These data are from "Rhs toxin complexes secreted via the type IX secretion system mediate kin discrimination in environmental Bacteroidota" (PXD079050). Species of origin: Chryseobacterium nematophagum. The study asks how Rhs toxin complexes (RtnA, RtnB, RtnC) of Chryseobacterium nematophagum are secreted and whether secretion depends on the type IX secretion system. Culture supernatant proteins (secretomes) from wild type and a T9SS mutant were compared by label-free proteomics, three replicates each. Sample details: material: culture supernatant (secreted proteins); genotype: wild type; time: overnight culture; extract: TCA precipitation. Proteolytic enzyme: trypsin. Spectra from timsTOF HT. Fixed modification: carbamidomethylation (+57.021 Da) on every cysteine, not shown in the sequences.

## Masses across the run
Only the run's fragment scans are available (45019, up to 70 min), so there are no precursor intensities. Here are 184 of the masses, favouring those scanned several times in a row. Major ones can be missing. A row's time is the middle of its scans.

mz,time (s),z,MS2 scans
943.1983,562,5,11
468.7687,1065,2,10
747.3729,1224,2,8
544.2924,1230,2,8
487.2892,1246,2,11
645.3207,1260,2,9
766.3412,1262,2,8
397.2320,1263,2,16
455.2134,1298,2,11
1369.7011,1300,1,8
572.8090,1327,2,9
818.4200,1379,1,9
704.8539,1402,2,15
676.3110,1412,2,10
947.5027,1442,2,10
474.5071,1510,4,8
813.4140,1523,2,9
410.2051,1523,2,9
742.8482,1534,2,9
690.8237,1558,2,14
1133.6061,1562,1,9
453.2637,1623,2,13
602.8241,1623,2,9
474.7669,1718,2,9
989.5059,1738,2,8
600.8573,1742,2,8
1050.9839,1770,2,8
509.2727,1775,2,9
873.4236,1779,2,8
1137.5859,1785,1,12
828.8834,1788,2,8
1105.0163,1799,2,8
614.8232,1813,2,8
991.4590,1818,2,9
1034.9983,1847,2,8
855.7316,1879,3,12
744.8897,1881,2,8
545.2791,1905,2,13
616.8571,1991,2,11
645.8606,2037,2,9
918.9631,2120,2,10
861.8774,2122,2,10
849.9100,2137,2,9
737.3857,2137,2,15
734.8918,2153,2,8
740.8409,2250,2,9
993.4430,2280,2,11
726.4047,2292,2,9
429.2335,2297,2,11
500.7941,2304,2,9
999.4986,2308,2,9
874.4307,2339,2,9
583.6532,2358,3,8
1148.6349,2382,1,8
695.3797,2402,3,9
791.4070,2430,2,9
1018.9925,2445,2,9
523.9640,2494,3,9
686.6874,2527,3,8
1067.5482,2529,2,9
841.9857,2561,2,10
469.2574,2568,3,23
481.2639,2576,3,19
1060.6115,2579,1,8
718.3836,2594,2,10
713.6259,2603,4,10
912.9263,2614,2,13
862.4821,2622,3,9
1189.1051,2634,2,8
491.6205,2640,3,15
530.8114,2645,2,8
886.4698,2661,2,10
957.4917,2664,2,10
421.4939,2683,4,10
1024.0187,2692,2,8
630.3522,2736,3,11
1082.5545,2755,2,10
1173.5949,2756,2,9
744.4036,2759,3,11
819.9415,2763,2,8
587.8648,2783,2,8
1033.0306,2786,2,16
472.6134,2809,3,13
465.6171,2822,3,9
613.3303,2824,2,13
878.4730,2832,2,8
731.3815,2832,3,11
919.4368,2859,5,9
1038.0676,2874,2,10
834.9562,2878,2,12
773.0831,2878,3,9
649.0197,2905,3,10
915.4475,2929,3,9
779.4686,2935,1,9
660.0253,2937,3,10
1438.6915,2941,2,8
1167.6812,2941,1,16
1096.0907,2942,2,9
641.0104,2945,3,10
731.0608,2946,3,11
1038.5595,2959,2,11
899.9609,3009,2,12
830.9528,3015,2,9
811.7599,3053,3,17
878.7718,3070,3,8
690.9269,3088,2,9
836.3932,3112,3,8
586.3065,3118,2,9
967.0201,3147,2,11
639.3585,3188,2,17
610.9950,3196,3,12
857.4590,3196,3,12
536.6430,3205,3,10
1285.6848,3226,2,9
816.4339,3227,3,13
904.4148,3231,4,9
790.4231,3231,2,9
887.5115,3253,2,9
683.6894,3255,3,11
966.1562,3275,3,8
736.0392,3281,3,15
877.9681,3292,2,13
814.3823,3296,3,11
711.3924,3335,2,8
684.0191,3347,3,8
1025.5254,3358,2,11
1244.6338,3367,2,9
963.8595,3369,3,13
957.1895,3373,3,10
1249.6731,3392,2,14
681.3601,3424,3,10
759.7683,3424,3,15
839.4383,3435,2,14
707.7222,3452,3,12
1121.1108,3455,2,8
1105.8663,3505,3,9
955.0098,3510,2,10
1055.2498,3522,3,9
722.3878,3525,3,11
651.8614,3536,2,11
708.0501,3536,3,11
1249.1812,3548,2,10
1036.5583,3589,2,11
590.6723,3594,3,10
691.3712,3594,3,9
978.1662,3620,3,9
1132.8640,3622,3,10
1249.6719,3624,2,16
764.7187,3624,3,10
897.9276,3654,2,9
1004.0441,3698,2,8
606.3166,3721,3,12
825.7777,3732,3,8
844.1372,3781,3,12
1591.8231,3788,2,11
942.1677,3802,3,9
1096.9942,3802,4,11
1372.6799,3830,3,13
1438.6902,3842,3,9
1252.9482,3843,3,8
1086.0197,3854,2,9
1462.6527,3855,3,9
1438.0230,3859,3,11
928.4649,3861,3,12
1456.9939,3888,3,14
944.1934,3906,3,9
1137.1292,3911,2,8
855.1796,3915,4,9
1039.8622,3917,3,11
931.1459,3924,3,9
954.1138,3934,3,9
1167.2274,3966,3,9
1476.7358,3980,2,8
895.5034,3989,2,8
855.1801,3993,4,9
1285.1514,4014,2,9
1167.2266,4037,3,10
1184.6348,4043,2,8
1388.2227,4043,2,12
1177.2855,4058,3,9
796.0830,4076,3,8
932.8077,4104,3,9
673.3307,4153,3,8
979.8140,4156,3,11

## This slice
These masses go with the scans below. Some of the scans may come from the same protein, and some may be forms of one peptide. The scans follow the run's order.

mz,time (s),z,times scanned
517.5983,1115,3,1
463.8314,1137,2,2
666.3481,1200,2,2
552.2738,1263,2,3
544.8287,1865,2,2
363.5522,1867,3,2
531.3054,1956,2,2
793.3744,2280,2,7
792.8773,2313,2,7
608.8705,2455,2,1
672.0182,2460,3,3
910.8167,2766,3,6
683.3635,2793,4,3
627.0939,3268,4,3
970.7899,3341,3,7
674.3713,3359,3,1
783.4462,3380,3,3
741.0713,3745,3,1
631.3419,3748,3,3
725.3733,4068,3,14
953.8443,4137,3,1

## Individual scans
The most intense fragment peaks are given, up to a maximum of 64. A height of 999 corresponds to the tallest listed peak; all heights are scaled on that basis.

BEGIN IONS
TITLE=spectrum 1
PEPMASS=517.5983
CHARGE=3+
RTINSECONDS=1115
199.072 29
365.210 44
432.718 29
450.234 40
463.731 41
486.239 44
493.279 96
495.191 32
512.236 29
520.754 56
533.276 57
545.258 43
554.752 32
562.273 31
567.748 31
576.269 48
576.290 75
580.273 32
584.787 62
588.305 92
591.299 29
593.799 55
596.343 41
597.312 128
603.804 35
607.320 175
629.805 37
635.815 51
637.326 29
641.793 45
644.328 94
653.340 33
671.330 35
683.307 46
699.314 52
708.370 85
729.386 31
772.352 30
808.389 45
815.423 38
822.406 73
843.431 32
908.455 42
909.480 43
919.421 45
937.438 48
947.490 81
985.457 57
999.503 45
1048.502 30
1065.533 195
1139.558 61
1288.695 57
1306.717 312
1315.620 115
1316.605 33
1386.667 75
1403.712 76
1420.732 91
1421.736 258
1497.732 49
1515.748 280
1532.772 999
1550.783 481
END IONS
Annotation: 493.279 y4, 607.320 y5, 708.370 y6, 822.406 y7, 937.438 y8, 1065.533 y9, 533.276 y9(2+), 597.312 y10(2+), 1306.717 y11, 1421.736 y12, 729.386 b6, 843.431 b7, 593.799 b10(2+), 919.421 y8-H2O, 1048.502 y9-NH3, 588.305 y10-H2O(2+), 1288.695 y11-H2O, 1403.712 y12-H2O, 596.343 b5-H2O, 463.731 b8-H2O(2+), 520.754 b9-H2O(2+), 584.787 b10-H2O(2+), 1315.620 b11-H2O, 1316.605 b11-NH3, 1386.667 b12-H2O, 815.423 a7, 1550.783 parent
Proposed sequence: EDLKKDNTNQFAK
Conf.: 0.99
Alternatives: -

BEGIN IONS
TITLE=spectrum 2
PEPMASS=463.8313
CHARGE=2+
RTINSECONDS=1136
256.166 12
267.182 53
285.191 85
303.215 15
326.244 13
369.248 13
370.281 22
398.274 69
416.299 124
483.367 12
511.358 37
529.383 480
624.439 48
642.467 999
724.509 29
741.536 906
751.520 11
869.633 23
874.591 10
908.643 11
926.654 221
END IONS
Annotation: 303.215 y2, 416.299 y3, 529.383 y4, 642.467 y5, 741.536 y6, 869.633 y7, 285.191 b3, 398.274 b4, 511.358 b5, 624.439 b6, 724.509 y6-NH3, 267.182 b3-H2O, 370.281 a4, 483.367 a5, 926.654 parent, 326.244 internal-VII
Proposed sequence: GKVIIIKR
Conf.: 0.99
Alternatives: -

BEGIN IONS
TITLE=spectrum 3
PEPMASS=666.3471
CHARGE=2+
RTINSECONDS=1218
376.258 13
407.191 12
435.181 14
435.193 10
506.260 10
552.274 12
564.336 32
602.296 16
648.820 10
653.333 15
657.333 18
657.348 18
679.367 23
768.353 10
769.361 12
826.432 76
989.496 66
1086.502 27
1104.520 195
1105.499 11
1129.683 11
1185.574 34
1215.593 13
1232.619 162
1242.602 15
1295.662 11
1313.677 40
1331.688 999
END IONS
Annotation: 376.258 y3, 564.336 y5, 679.367 y6, 826.432 y7, 989.496 y8, 1104.520 y9, 1232.619 y10, 506.260 b4, 653.333 b5, 768.353 b6, 1185.574 b10, 1086.502 y9-H2O, 1215.593 y10-NH3, 657.333 parent-H2O(2+), 1331.688 parent, 407.191 internal-KDY
Proposed sequence: VKDYFN[+0.9840]TSTKK
Conf.: 0.99
Alternatives: -

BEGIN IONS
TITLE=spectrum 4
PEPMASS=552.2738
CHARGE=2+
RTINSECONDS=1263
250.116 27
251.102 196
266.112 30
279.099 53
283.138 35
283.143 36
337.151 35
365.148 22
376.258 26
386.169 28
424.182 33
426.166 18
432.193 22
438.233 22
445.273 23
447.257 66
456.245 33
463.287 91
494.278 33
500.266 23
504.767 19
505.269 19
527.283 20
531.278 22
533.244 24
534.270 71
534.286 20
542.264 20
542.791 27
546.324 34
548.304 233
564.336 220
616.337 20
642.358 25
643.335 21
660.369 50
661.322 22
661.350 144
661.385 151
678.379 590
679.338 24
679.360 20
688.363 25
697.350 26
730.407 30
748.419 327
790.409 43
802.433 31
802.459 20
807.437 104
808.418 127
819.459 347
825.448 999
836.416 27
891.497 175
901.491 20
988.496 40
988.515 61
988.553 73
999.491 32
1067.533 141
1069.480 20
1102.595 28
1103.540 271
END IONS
Annotation: 376.258 y3, 463.287 y4, 564.336 y5, 678.379 y6, 825.448 y7, 988.515 y8, 279.099 b2, 426.166 b3, 445.273 y4-H2O, 546.324 y5-H2O, 660.369 y6-H2O, 661.350 y6-NH3, 807.437 y7-H2O, 808.418 y7-NH3, 251.102 a2, 1103.540 parent
Proposed sequence: DYFNTSTKK
Conf.: 0.99
Alternatives: -
Probably mixed in: NPAASITTAQK (2+, m/z 551.30): 283.138 b3, 447.257 y4, 548.304 y5, 661.385 y6, 748.419 y7, 819.459 y8

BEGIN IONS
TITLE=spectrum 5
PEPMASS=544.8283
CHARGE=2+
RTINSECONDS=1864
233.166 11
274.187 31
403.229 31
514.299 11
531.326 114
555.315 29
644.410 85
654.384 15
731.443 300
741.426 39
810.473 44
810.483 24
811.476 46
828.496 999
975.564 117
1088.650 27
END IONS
Annotation: 274.187 y2, 403.229 y3, 531.326 y4, 644.410 y5, 731.443 y6, 828.496 y7, 975.564 y8, 514.299 y4-NH3, 810.483 y7-H2O, 811.476 y7-NH3, 233.166 a2, 1088.650 parent, 555.315 internal-PSIKE, 654.384 internal-PSIKEV
Proposed sequence: IFPSIKEVR
Conf.: 0.99
Alternatives: -

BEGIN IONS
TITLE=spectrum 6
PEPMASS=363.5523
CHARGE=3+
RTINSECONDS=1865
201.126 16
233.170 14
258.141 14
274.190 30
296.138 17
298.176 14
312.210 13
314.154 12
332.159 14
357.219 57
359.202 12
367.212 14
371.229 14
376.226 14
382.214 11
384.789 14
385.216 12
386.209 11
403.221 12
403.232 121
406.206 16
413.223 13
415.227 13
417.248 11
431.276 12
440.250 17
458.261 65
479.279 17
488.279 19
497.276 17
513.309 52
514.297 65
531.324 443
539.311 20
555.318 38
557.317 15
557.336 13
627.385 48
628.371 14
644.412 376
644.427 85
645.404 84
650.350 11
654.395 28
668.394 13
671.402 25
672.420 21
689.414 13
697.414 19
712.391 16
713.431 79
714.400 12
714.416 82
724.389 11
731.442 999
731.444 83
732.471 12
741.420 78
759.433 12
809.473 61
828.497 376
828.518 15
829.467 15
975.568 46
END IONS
Same neutral mass as scan 5, at another charge and at about the same time. Shared peaks include that scan's y2, y3, y4, y5, y6, y7 and y8.
Annotation: 274.190 y2, 403.232 y3, 531.324 y4, 644.412 y5, 731.442 y6, 828.497 y7, 975.568 y8, 488.279 y8(2+), 385.216 y3-H2O, 386.209 y3-NH3, 513.309 y4-H2O, 514.297 y4-NH3, 627.385 y5-NH3, 713.431 y6-H2O, 714.416 y6-NH3, 357.219 y6-H2O(2+), 479.279 y8-H2O(2+), 201.126 internal-SI, 298.176 internal-PSI, 371.229 internal-IKE, 458.261 internal-SIKE, 555.318 internal-PSIKE
Proposed sequence: IFPSIKEVR
Conf.: 0.99
Alternatives: -

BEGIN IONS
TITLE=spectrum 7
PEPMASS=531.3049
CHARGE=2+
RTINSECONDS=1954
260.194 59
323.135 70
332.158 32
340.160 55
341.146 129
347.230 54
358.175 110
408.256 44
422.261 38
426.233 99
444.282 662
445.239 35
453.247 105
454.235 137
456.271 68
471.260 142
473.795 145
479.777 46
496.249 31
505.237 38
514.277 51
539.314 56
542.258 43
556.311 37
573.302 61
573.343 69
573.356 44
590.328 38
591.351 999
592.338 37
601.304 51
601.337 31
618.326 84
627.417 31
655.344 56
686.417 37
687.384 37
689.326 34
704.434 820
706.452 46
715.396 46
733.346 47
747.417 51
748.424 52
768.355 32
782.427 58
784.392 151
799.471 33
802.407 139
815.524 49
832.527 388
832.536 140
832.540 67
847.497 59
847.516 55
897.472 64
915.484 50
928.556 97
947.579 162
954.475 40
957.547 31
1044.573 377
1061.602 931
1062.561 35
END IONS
Annotation: 260.194 y2, 347.230 y3, 444.282 y4, 591.351 y5, 704.434 y6, 832.527 y7, 473.795 y8(2+), 358.175 b3, 471.260 b4, 618.326 b5, 802.407 b7, 915.484 b8, 573.343 y5-H2O, 686.417 y6-H2O, 408.256 y7-NH3(2+), 928.556 y8-H2O, 340.160 b3-H2O, 341.146 b3-NH3, 453.247 b4-H2O, 454.235 b4-NH3, 601.304 b5-NH3, 784.392 b7-H2O, 897.472 b8-H2O, 590.328 a5, 1061.602 parent
Proposed sequence: DNKIFPSIK
Conf.: 0.99
Alternatives: -

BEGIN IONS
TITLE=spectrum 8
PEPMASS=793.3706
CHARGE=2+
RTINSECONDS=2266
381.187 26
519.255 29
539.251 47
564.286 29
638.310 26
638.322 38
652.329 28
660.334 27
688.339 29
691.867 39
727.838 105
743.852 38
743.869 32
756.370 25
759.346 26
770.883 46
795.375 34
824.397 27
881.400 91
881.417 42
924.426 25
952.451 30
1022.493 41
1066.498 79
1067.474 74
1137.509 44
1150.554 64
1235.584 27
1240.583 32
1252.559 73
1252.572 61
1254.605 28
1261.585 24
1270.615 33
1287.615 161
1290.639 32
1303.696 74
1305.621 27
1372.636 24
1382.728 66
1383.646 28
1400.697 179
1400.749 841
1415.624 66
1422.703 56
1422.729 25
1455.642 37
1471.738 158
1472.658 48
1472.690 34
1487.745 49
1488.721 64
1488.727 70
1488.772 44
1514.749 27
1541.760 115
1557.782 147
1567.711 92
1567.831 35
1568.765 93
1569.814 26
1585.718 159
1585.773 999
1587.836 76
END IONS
Annotation: 539.251 y4, 638.310 y5, 824.397 y6, 881.417 y7, 952.451 y8, 1067.474 y9, 1252.559 y11, 1415.624 y12, 1472.658 y13, 519.255 b5, 1455.642 y13-NH3
Proposed sequence: IGYNAN[+0.9840]AGWVDNYK
Conf.: 0.65
Alternatives: IGYN[+0.9840]ANAGWVDNYK - 0.25
The site of the modification is ambiguous.

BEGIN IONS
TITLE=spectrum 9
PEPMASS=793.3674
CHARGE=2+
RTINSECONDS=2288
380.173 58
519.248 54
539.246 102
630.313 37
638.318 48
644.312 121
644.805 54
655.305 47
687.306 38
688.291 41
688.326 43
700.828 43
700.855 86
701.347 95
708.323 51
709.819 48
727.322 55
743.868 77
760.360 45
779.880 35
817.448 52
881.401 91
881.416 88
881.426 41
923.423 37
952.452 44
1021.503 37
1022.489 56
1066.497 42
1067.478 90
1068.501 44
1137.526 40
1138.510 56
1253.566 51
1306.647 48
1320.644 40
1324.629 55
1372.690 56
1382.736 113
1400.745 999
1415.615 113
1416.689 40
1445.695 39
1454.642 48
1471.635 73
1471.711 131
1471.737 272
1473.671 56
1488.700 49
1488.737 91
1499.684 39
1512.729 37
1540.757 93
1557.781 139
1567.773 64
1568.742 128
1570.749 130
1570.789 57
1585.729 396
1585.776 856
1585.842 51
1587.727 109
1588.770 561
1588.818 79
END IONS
Annotation: 539.246 y4, 638.318 y5, 881.416 y7, 952.452 y8, 1067.478 y9, 1138.510 y10, 1415.615 y12, 708.323 y12(2+), 519.248 b5, 1454.642 y13-H2O, 687.306 b7-H2O, 688.291 b7-NH3, 1585.729 parent
Proposed sequence: IGYNAN[+0.9840]AGWVDNYK
Conf.: 0.65
Alternatives: IGYN[+0.9840]ANAGWVDNYK - 0.25
The site of the modification is ambiguous.

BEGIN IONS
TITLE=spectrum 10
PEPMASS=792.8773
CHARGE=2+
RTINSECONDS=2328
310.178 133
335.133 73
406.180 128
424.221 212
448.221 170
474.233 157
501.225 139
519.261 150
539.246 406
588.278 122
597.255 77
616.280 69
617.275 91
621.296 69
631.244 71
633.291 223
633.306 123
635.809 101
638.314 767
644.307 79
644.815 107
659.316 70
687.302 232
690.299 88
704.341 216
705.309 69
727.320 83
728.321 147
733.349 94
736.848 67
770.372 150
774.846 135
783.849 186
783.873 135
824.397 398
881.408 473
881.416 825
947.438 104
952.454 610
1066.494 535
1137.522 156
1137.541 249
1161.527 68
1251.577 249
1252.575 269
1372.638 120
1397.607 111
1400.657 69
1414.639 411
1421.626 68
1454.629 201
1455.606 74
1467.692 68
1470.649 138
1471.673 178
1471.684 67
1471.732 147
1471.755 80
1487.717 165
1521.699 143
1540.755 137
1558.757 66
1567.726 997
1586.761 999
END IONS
Annotation: 310.178 y2, 424.221 y3, 539.246 y4, 638.314 y5, 824.397 y6, 881.416 y7, 952.454 y8, 1066.494 y9, 1137.541 y10, 1251.577 y11, 1414.639 y12, 1471.673 y13, 448.221 b4, 519.261 b5, 633.306 b6, 704.341 b7, 947.438 b9, 1161.527 b11, 621.296 y5-NH3, 617.275 y11-H2O(2+), 1397.607 y12-NH3, 1454.629 y13-NH3, 727.320 y13-H2O(2+), 616.280 b6-NH3, 687.302 b7-NH3, 1421.626 b13-NH3, 783.873 parent-H2O(2+), 1252.575 y11 M+1
Proposed sequence: IGYNANAGWVDNYK
Conf.: 0.99
Alternatives: -

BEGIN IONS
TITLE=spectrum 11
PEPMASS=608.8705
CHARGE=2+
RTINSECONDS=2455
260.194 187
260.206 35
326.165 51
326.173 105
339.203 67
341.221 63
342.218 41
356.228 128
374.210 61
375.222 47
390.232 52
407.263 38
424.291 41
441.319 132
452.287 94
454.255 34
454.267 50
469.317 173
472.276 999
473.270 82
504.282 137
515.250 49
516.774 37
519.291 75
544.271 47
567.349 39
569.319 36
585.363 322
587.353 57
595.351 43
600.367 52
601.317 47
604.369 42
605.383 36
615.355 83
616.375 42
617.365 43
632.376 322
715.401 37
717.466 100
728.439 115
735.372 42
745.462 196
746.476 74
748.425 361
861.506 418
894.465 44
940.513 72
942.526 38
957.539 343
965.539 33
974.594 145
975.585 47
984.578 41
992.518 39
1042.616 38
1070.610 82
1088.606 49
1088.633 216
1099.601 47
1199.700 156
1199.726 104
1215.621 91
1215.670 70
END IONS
Annotation: 260.194 y2, 375.222 y3, 472.276 y4, 585.363 y5, 748.425 y6, 861.506 y7, 974.594 y8, 1088.633 y9, 356.228 b3, 469.317 b4, 632.376 b5, 745.462 b6, 957.539 b8, 1070.610 b9, 454.267 y4-H2O, 339.203 b3-NH3, 452.287 b4-NH3, 615.355 b5-NH3, 728.439 b6-NH3, 940.513 b8-NH3, 441.319 a4, 717.466 a6, 326.173 internal-IPN[+0.9840], 341.221 internal-NIL, 374.210 internal-YIP, 504.282 internal-NILY
Proposed sequence: KNILYIPN[+0.9840]IK
Conf.: 0.99
Alternatives: -

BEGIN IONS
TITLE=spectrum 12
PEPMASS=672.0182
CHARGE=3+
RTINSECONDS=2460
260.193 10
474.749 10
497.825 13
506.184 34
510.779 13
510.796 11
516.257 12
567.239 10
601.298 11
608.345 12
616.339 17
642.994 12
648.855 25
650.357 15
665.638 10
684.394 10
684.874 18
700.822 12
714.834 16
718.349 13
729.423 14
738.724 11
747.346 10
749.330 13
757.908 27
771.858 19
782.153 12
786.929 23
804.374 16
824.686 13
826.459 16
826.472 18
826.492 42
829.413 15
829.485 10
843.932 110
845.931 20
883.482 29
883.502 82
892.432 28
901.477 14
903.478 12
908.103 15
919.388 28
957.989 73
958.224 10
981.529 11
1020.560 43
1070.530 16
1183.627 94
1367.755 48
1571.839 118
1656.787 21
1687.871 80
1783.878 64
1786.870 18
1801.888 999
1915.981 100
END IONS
Annotation: 260.193 y2, 616.339 y5, 729.423 y6, 826.472 y7, 883.502 y8, 1020.560 y9, 510.779 y9(2+), 1183.627 y10, 648.855 y11(2+), 1367.755 y12, 757.908 y13(2+), 1571.839 y14, 843.932 y15(2+), 1801.888 y16, 601.298 y16(3+), 957.989 y17(2+), 718.349 b7, 1783.878 y16-H2O, 892.432 y16-H2O(2+)
Proposed sequence: VIDN[+0.9840]GFAIYHGPINQNLK
Conf.: 0.98
Alternatives: -

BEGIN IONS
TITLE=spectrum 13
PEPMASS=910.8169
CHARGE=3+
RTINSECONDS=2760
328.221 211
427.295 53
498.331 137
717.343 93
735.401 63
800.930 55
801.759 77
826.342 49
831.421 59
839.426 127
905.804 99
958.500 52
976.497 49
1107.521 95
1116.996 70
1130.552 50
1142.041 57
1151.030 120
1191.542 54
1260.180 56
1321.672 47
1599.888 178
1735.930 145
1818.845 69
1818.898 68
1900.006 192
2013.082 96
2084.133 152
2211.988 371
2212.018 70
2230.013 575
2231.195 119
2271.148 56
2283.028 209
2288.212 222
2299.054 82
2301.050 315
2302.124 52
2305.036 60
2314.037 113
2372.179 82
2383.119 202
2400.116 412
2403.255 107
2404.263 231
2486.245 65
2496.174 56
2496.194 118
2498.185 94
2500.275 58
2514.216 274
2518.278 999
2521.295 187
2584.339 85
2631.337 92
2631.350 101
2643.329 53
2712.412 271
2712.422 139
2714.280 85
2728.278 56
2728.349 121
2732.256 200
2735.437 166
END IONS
Compared with scan 12, the neutral mass is about 716.40 Da heavier. Moved by the same mass: that scan's y8 to 1599.888 (y14 here), y10 to 1900.006 (y16 here), y12 to 2084.133 (y18 here), y14 to 2288.212 (y20 here), y16 to 2518.278 (y22 here).
Annotation: 735.401 y6, 1599.888 y14, 1900.006 y16, 2013.082 y17, 2084.133 y18, 2231.195 y19, 2288.212 y20, 2403.255 y21, 2518.278 y22, 2631.350 y23, 831.421 b8, 2584.339 b23, 328.221 y3-NH3, 2500.275 y22-H2O, 2404.263 y21 M+1
Proposed sequence: VIDN[+0.9840]GFAIYHGPINQNLKFENVVK
Conf.: 0.80
Alternatives: -

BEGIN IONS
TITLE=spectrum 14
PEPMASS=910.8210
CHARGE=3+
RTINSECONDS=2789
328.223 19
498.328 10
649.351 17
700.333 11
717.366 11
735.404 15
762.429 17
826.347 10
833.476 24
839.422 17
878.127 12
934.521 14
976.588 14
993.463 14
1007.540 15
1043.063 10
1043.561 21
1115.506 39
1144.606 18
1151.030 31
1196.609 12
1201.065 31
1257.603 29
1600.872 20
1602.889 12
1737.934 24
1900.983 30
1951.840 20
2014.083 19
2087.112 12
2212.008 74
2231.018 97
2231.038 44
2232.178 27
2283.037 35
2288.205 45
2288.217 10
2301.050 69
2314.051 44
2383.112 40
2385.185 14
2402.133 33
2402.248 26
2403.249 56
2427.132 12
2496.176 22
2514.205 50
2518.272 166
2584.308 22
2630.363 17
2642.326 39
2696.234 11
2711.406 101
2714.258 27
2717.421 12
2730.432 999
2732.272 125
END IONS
Annotation: 735.404 y6, 976.588 y8, 1600.872 y14, 1737.934 y15, 1900.983 y16, 2014.083 y17, 1007.540 y17(2+), 1043.063 y18(2+), 2232.178 y19, 2403.249 y21, 2518.272 y22, 717.366 b7, 2584.308 b23, 328.223 y3-NH3, 700.333 b7-NH3, 2730.432 parent, 1043.561 y18(2+) M+1
Proposed sequence: VIDNGFAIYHGPINQ[+0.9840]NLKFENVVK
Conf.: 0.35
Alternatives: VIDNGFAIYHGPINQN[+0.9840]LKFENVVK - 0.30; VIDNGFAIYHGPIN[+0.9840]QNLKFENVVK - 0.20
The site of the modification is ambiguous.

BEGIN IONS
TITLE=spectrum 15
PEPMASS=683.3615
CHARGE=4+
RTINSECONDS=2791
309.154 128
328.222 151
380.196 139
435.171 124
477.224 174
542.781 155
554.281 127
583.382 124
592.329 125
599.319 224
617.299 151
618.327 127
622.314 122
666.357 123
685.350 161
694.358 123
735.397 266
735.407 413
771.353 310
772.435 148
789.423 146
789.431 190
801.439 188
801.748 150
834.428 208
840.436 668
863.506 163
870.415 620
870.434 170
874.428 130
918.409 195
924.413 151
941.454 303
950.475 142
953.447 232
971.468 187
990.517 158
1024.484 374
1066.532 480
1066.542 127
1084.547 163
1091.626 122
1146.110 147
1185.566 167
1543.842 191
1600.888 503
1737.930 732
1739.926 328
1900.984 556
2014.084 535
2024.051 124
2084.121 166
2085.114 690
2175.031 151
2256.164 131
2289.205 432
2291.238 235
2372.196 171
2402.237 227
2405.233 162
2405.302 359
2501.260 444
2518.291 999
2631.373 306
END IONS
Annotation: 735.407 y6, 863.506 y7, 1091.626 y9, 1543.842 y13, 772.435 y13(2+), 1600.888 y14, 1737.930 y15, 1900.984 y16, 2014.084 y17, 2085.114 y18, 2289.205 y20, 801.748 y21(3+), 2518.291 y22, 2631.373 y23, 328.222 y3-NH3, 2501.260 y22-NH3
Proposed sequence: VIDNGFAIYHGPINQN[+0.9840]LKFENVVK
Conf.: 0.60
Alternatives: VIDNGFAIYHGPINQ[+0.9840]NLKFENVVK - 0.20; VIDNGFAIYHGPIN[+0.9840]QNLKFENVVK - 0.10
The site of the modification is ambiguous.

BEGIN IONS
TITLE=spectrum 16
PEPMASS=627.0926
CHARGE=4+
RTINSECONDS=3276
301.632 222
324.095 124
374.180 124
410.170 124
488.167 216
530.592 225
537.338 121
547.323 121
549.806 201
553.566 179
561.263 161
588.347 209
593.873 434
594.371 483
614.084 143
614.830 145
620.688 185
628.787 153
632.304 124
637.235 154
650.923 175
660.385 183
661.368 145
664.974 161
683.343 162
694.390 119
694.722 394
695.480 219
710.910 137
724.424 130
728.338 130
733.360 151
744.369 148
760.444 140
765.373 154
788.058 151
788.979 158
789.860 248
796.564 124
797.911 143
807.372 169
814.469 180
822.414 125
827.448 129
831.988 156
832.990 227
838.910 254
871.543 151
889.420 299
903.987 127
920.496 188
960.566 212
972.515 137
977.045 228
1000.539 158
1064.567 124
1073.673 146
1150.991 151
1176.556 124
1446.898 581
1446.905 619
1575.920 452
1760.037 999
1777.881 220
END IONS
Annotation: 760.444 y6, 960.566 y8, 1073.673 y9, 537.338 y9(2+), 593.873 y10(2+), 1446.898 y12, 1575.920 y13, 831.988 y14(2+), 1760.037 y15, 632.304 b5, 728.338 b6-H2O, 594.371 y10(2+) M+1
Proposed sequence: EFLQNNPSEFILLSIKKEDLK
Conf.: 0.90
Alternatives: -

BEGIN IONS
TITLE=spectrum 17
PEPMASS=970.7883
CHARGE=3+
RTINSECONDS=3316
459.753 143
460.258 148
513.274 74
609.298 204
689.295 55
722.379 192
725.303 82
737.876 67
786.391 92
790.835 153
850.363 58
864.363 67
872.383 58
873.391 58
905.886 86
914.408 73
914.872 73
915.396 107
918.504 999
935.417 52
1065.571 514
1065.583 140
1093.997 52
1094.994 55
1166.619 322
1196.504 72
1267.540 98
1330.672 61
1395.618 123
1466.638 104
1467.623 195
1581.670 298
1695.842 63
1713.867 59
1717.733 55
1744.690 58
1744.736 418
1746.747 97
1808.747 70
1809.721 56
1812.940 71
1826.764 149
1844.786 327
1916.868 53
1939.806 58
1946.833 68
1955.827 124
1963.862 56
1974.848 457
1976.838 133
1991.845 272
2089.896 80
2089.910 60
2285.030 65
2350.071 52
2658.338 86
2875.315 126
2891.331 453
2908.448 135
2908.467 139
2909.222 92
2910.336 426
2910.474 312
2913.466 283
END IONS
Annotation: 609.298 y5, 722.379 y6, 918.504 y8, 459.753 y8(2+), 1065.571 y9, 1166.619 y10, 513.274 b5, 786.391 b7, 1395.618 b12, 1466.638 b13, 790.835 b14(2+), 872.383 b15(2+), 1844.786 b16, 1991.845 b17, 689.295 b12-H2O(2+), 725.303 b13-NH3(2+), 1826.764 b16-H2O, 1974.848 b17-NH3, 1963.862 a17, 460.258 y8(2+) M+1
Proposed sequence: KNNGVCIM[+15.9949]DFAEANYTFPVINSNFK via the M+1 peak
Conf.: 0.30
Alternatives: KNN[+0.9840]GVCIM[+15.9949]DFAEANYTFPVINSNFK - 0.15; KNNGVCIM[+15.9949]DFAEAN[+0.9840]YTFPVINSNFK - 0.10

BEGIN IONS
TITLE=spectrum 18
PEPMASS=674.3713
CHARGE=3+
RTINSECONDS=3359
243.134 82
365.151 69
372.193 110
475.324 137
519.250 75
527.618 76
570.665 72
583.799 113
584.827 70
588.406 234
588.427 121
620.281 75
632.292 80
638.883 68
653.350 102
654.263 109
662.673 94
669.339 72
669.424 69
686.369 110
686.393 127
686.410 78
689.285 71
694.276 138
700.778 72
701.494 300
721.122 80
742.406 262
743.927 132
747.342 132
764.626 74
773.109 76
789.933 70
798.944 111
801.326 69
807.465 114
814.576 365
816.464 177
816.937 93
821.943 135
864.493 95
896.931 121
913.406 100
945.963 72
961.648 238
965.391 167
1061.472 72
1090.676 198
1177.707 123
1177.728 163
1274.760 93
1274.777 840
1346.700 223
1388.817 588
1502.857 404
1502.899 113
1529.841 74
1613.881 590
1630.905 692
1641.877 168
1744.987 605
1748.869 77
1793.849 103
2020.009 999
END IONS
Annotation: 475.324 y4, 588.406 y5, 701.494 y6, 814.576 y7, 961.648 y8, 1090.676 y9, 1177.728 y10, 1274.777 y11, 1388.817 y12, 1502.857 y13, 816.464 y14(2+), 1744.987 y15, 519.250 b4, 747.342 b6, 686.393 y12-NH3(2+), 1613.881 y14-H2O, 864.493 y15-NH3(2+), 372.193 b3-H2O, 913.406 b8-H2O, 243.134 internal-LQ[+0.9840]
Proposed sequence: EFLQ[+0.9840]NNPSEFILLSIKK
Conf.: 0.85
Alternatives: EFLQN[+0.9840]NPSEFILLSIKK - 0.10; EFLQNN[+0.9840]PSEFILLSIKK - 0.05
The site of the modification is ambiguous.

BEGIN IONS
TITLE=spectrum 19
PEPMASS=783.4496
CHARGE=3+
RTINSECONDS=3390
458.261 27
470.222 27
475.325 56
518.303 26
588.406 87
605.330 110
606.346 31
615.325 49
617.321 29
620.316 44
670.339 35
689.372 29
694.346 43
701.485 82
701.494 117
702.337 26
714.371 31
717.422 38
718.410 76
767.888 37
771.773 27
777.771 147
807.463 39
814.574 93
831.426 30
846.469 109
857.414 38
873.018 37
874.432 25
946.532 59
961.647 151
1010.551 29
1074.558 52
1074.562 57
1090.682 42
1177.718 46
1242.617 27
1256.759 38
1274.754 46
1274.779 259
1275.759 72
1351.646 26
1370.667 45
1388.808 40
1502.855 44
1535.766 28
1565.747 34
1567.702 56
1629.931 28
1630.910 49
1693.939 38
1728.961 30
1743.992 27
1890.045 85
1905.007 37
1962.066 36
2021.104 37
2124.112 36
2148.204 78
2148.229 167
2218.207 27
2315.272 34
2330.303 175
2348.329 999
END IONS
Against scan 18, the neutral mass is about 327.23 Da heavier. Recurring here: scan 18's y6, y7, y8, y9, y10, y11, y12 and y13. Shifted by that mass: scan 18's b4 to 846.469 (b7 here), b6 to 1074.558 (b9 here).
Annotation: 475.325 y4, 588.406 y5, 701.494 y6, 814.574 y7, 961.647 y8, 1090.682 y9, 1177.718 y10, 1274.779 y11, 1388.808 y12, 1502.855 y13, 1630.910 y14, 1743.992 y15, 1010.551 y17(2+), 2148.204 y18, 458.261 b4, 605.330 b5, 718.410 b6, 846.469 b7, 1074.558 b9, 694.346 b12(2+), 767.888 b13(2+), 1256.759 y11-H2O, 1370.667 b12-NH3, 777.771 parent-NH3(3+), 2348.329 parent
Proposed sequence: SIKEFLQNNPSEFILLSIKK
Conf.: 0.99
Alternatives: -

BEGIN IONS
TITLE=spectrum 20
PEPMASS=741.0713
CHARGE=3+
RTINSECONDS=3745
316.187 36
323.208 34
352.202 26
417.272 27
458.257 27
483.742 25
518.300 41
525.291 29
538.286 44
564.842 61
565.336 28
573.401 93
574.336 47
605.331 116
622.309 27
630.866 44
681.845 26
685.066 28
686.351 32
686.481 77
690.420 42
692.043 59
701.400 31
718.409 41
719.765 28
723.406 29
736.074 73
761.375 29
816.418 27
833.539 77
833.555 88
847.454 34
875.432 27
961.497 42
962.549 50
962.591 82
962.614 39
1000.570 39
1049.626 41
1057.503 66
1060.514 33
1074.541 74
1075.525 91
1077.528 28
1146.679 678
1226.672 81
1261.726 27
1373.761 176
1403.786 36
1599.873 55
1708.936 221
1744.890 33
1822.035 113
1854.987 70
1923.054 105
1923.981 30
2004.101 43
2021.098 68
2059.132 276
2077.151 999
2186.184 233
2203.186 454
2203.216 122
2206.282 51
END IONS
Relative to scan 19, the neutral mass is about 127.13 Da lighter. The peaks in common include scan 19's b4, b5 and b6. Moved by the same mass: that scan's y18 to 2021.098 (y17 here).
Annotation: 573.401 y5, 686.481 y6, 833.555 y7, 417.272 y7(2+), 962.591 y8, 1049.626 y9, 1146.679 y10, 630.866 y11(2+), 2021.098 y17, 458.257 b4, 605.331 b5, 718.409 b6, 847.454 b7, 961.497 b8, 1075.525 b9, 564.842 y10-H2O(2+), 565.336 y10-NH3(2+), 1599.873 y14-NH3, 2004.101 y17-NH3, 701.400 b6-NH3, 1744.890 b15-NH3, 690.420 a6, 518.300 internal-IKEF
Proposed sequence: SIKEFLQ[+0.9840]NNPSEFILLSIK
Conf.: 0.95
Alternatives: -

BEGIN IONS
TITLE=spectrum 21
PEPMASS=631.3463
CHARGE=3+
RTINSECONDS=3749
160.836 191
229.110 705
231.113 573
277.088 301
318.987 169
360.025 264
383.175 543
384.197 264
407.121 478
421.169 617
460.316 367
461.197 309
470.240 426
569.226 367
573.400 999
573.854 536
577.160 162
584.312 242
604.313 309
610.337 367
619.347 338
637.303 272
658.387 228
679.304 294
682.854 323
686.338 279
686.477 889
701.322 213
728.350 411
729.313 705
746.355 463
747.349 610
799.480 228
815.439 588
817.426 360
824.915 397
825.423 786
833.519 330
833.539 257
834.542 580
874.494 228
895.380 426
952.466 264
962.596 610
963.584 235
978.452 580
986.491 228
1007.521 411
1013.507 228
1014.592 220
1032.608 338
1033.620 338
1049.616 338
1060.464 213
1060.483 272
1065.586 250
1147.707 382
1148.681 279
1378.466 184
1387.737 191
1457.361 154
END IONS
Compared with scan 20, this peptide measures about 329.17 Da lighter. Recurring here: scan 20's y5, y6, y7, y8 and y9. Moved by the same mass: scan 20's b9 to 746.355 (b6 here).
Annotation: 460.316 y4, 573.400 y5, 686.477 y6, 833.539 y7, 962.596 y8, 1049.616 y9, 746.355 b6, 1032.608 y9-NH3, 728.350 b6-H2O, 729.313 b6-NH3, 470.240 internal-LQNN, 1033.620 y9-NH3 M+1
Proposed sequence: EFLQNNPSEFILLSIK
Conf.: 0.90
Alternatives: -

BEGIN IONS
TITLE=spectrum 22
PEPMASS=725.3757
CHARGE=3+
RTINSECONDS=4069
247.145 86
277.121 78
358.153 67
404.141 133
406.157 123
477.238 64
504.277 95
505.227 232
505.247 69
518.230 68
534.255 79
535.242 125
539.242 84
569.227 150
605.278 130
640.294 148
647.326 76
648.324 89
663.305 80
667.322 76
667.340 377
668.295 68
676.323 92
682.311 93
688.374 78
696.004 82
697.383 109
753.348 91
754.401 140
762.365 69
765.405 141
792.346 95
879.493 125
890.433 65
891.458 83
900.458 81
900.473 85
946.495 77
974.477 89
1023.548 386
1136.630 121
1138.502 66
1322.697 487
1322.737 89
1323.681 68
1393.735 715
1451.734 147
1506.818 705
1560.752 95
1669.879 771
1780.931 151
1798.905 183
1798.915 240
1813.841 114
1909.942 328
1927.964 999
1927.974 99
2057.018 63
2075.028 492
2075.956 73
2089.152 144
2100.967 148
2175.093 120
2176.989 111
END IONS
Annotation: 504.277 y4, 667.340 y5, 879.493 y7, 1023.548 y9, 1136.630 y10, 1322.697 y12, 1393.735 y13, 1506.818 y14, 1669.879 y15, 1927.964 y17, 2075.028 y18, 247.145 b2, 505.227 b4, 668.295 b5, 1798.915 b16, 1909.942 y17-H2O, 2057.018 y18-H2O, 1780.931 b16-H2O, 891.458 b16-NH3(2+), 477.238 a4, 640.294 a5, 406.157 internal-FEE, 535.242 internal-EEYL, 569.227 internal-FEEY
Proposed sequence: VFEEYLAGELGSLVYKDNK
Conf.: 0.99
Alternatives: -

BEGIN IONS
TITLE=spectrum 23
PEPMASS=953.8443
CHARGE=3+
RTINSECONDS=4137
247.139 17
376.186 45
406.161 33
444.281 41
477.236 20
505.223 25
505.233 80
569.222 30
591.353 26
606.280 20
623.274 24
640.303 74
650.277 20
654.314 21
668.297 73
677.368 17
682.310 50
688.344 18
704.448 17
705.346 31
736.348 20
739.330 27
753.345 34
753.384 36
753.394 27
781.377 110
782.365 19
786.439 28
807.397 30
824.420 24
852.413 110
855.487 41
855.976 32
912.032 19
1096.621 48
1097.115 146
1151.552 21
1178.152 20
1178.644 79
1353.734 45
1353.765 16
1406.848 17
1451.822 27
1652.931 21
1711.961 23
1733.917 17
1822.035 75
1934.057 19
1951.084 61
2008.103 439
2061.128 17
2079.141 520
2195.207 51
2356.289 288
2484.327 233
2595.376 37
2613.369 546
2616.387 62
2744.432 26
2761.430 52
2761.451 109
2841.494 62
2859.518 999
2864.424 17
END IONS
Against scan 22, this peptide measures about 685.41 Da heavier. Shared peaks include scan 22's b4 and b5. Moved by the same mass: that scan's y10 to 1822.035 (y16 here), y12 to 2008.103 (y18 here), y13 to 2079.141 (y19 here), y17 to 2613.369 (y23 here).
Annotation: 444.281 y4, 591.353 y5, 1451.822 y12, 1822.035 y16, 1951.084 y17, 2008.103 y18, 2079.141 y19, 1096.621 y20(2+), 1178.152 y21(2+), 2484.327 y22, 2613.369 y23, 376.186 b3, 505.233 b4, 668.297 b5, 781.377 b6, 852.413 b7, 1151.552 b10, 1934.057 y17-NH3, 2061.128 y19-H2O, 2595.376 y23-H2O, 650.277 b5-H2O, 477.236 a4, 753.384 a6, 824.420 a7, 2859.518 parent, 406.161 internal-FEE, 569.222 internal-FEEY
Proposed sequence: VFEEYLAGELGSLVYKDNKIFPSIK
Conf.: 0.99
Alternatives: -

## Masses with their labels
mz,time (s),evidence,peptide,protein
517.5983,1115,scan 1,EDLKKDNTNQFAK,1-phosphatidylinositol phosphodiesterase (A0A3M7LGE2)
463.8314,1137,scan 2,GKVIIIKR,1-phosphatidylinositol phosphodiesterase (A0A3M7LGE2)
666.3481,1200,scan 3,VKDYFN[+0.9840]TSTKK,1-phosphatidylinositol phosphodiesterase (A0A3M7LGE2)
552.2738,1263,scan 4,DYFNTSTKK,1-phosphatidylinositol phosphodiesterase (A0A3M7LGE2)
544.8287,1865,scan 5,IFPSIKEVR,1-phosphatidylinositol phosphodiesterase (A0A3M7LGE2)
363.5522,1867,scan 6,IFPSIKEVR,1-phosphatidylinositol phosphodiesterase (A0A3M7LGE2)
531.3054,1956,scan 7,DNKIFPSIK,1-phosphatidylinositol phosphodiesterase (A0A3M7LGE2)
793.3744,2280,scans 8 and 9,IGYNAN[+0.9840]AGWVDNYK (site uncertain),1-phosphatidylinositol phosphodiesterase (A0A3M7LGE2)
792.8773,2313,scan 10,IGYNANAGWVDNYK,1-phosphatidylinositol phosphodiesterase (A0A3M7LGE2)
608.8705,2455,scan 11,KNILYIPN[+0.9840]IK,1-phosphatidylinositol phosphodiesterase (A0A3M7LGE2)
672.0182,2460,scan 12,VIDN[+0.9840]GFAIYHGPINQNLK,1-phosphatidylinositol phosphodiesterase (A0A3M7LGE2)
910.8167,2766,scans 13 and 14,VIDN[+0.9840]GFAIYHGPINQNLKFENVVK (uncertain),"1-phosphatidylinositol phosphodiesterase (A0A3M7LGE2), if the peptide is right"
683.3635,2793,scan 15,VIDNGFAIYHGPINQN[+0.9840]LKFENVVK (site uncertain),1-phosphatidylinositol phosphodiesterase (A0A3M7LGE2)
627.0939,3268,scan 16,EFLQNNPSEFILLSIKKEDLK,1-phosphatidylinositol phosphodiesterase (A0A3M7LGE2)
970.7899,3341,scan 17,KNNGVCIM[+15.9949]DFAEANYTFPVINSNFK via the M+1 peak (only a guess),"1-phosphatidylinositol phosphodiesterase (A0A3M7LGE2), if the peptide is right"
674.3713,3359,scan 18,EFLQ[+0.9840]NNPSEFILLSIKK (site uncertain),1-phosphatidylinositol phosphodiesterase (A0A3M7LGE2)
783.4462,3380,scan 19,SIKEFLQNNPSEFILLSIKK,1-phosphatidylinositol phosphodiesterase (A0A3M7LGE2)
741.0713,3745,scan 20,SIKEFLQ[+0.9840]NNPSEFILLSIK,1-phosphatidylinositol phosphodiesterase (A0A3M7LGE2)
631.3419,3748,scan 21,EFLQNNPSEFILLSIK,1-phosphatidylinositol phosphodiesterase (A0A3M7LGE2)
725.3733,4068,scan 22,VFEEYLAGELGSLVYKDNK,1-phosphatidylinositol phosphodiesterase (A0A3M7LGE2)
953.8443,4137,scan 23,VFEEYLAGELGSLVYKDNKIFPSIK,1-phosphatidylinositol phosphodiesterase (A0A3M7LGE2)

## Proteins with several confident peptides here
- Scans 1, 2, 3, 4, 5, 6, 7, 8, 9, 10, 11, 12, 14, 15, 16, 18, 19, 20, 21, 22 and 23: 17 peptides of 1-phosphatidylinositol phosphodiesterase (D1632_04085, A0A3M7LGE2). These scans cover residues 110-202, 209-222, 278-287 and 297-307 of its 331 residues. Scans 13 and 17 may belong here too.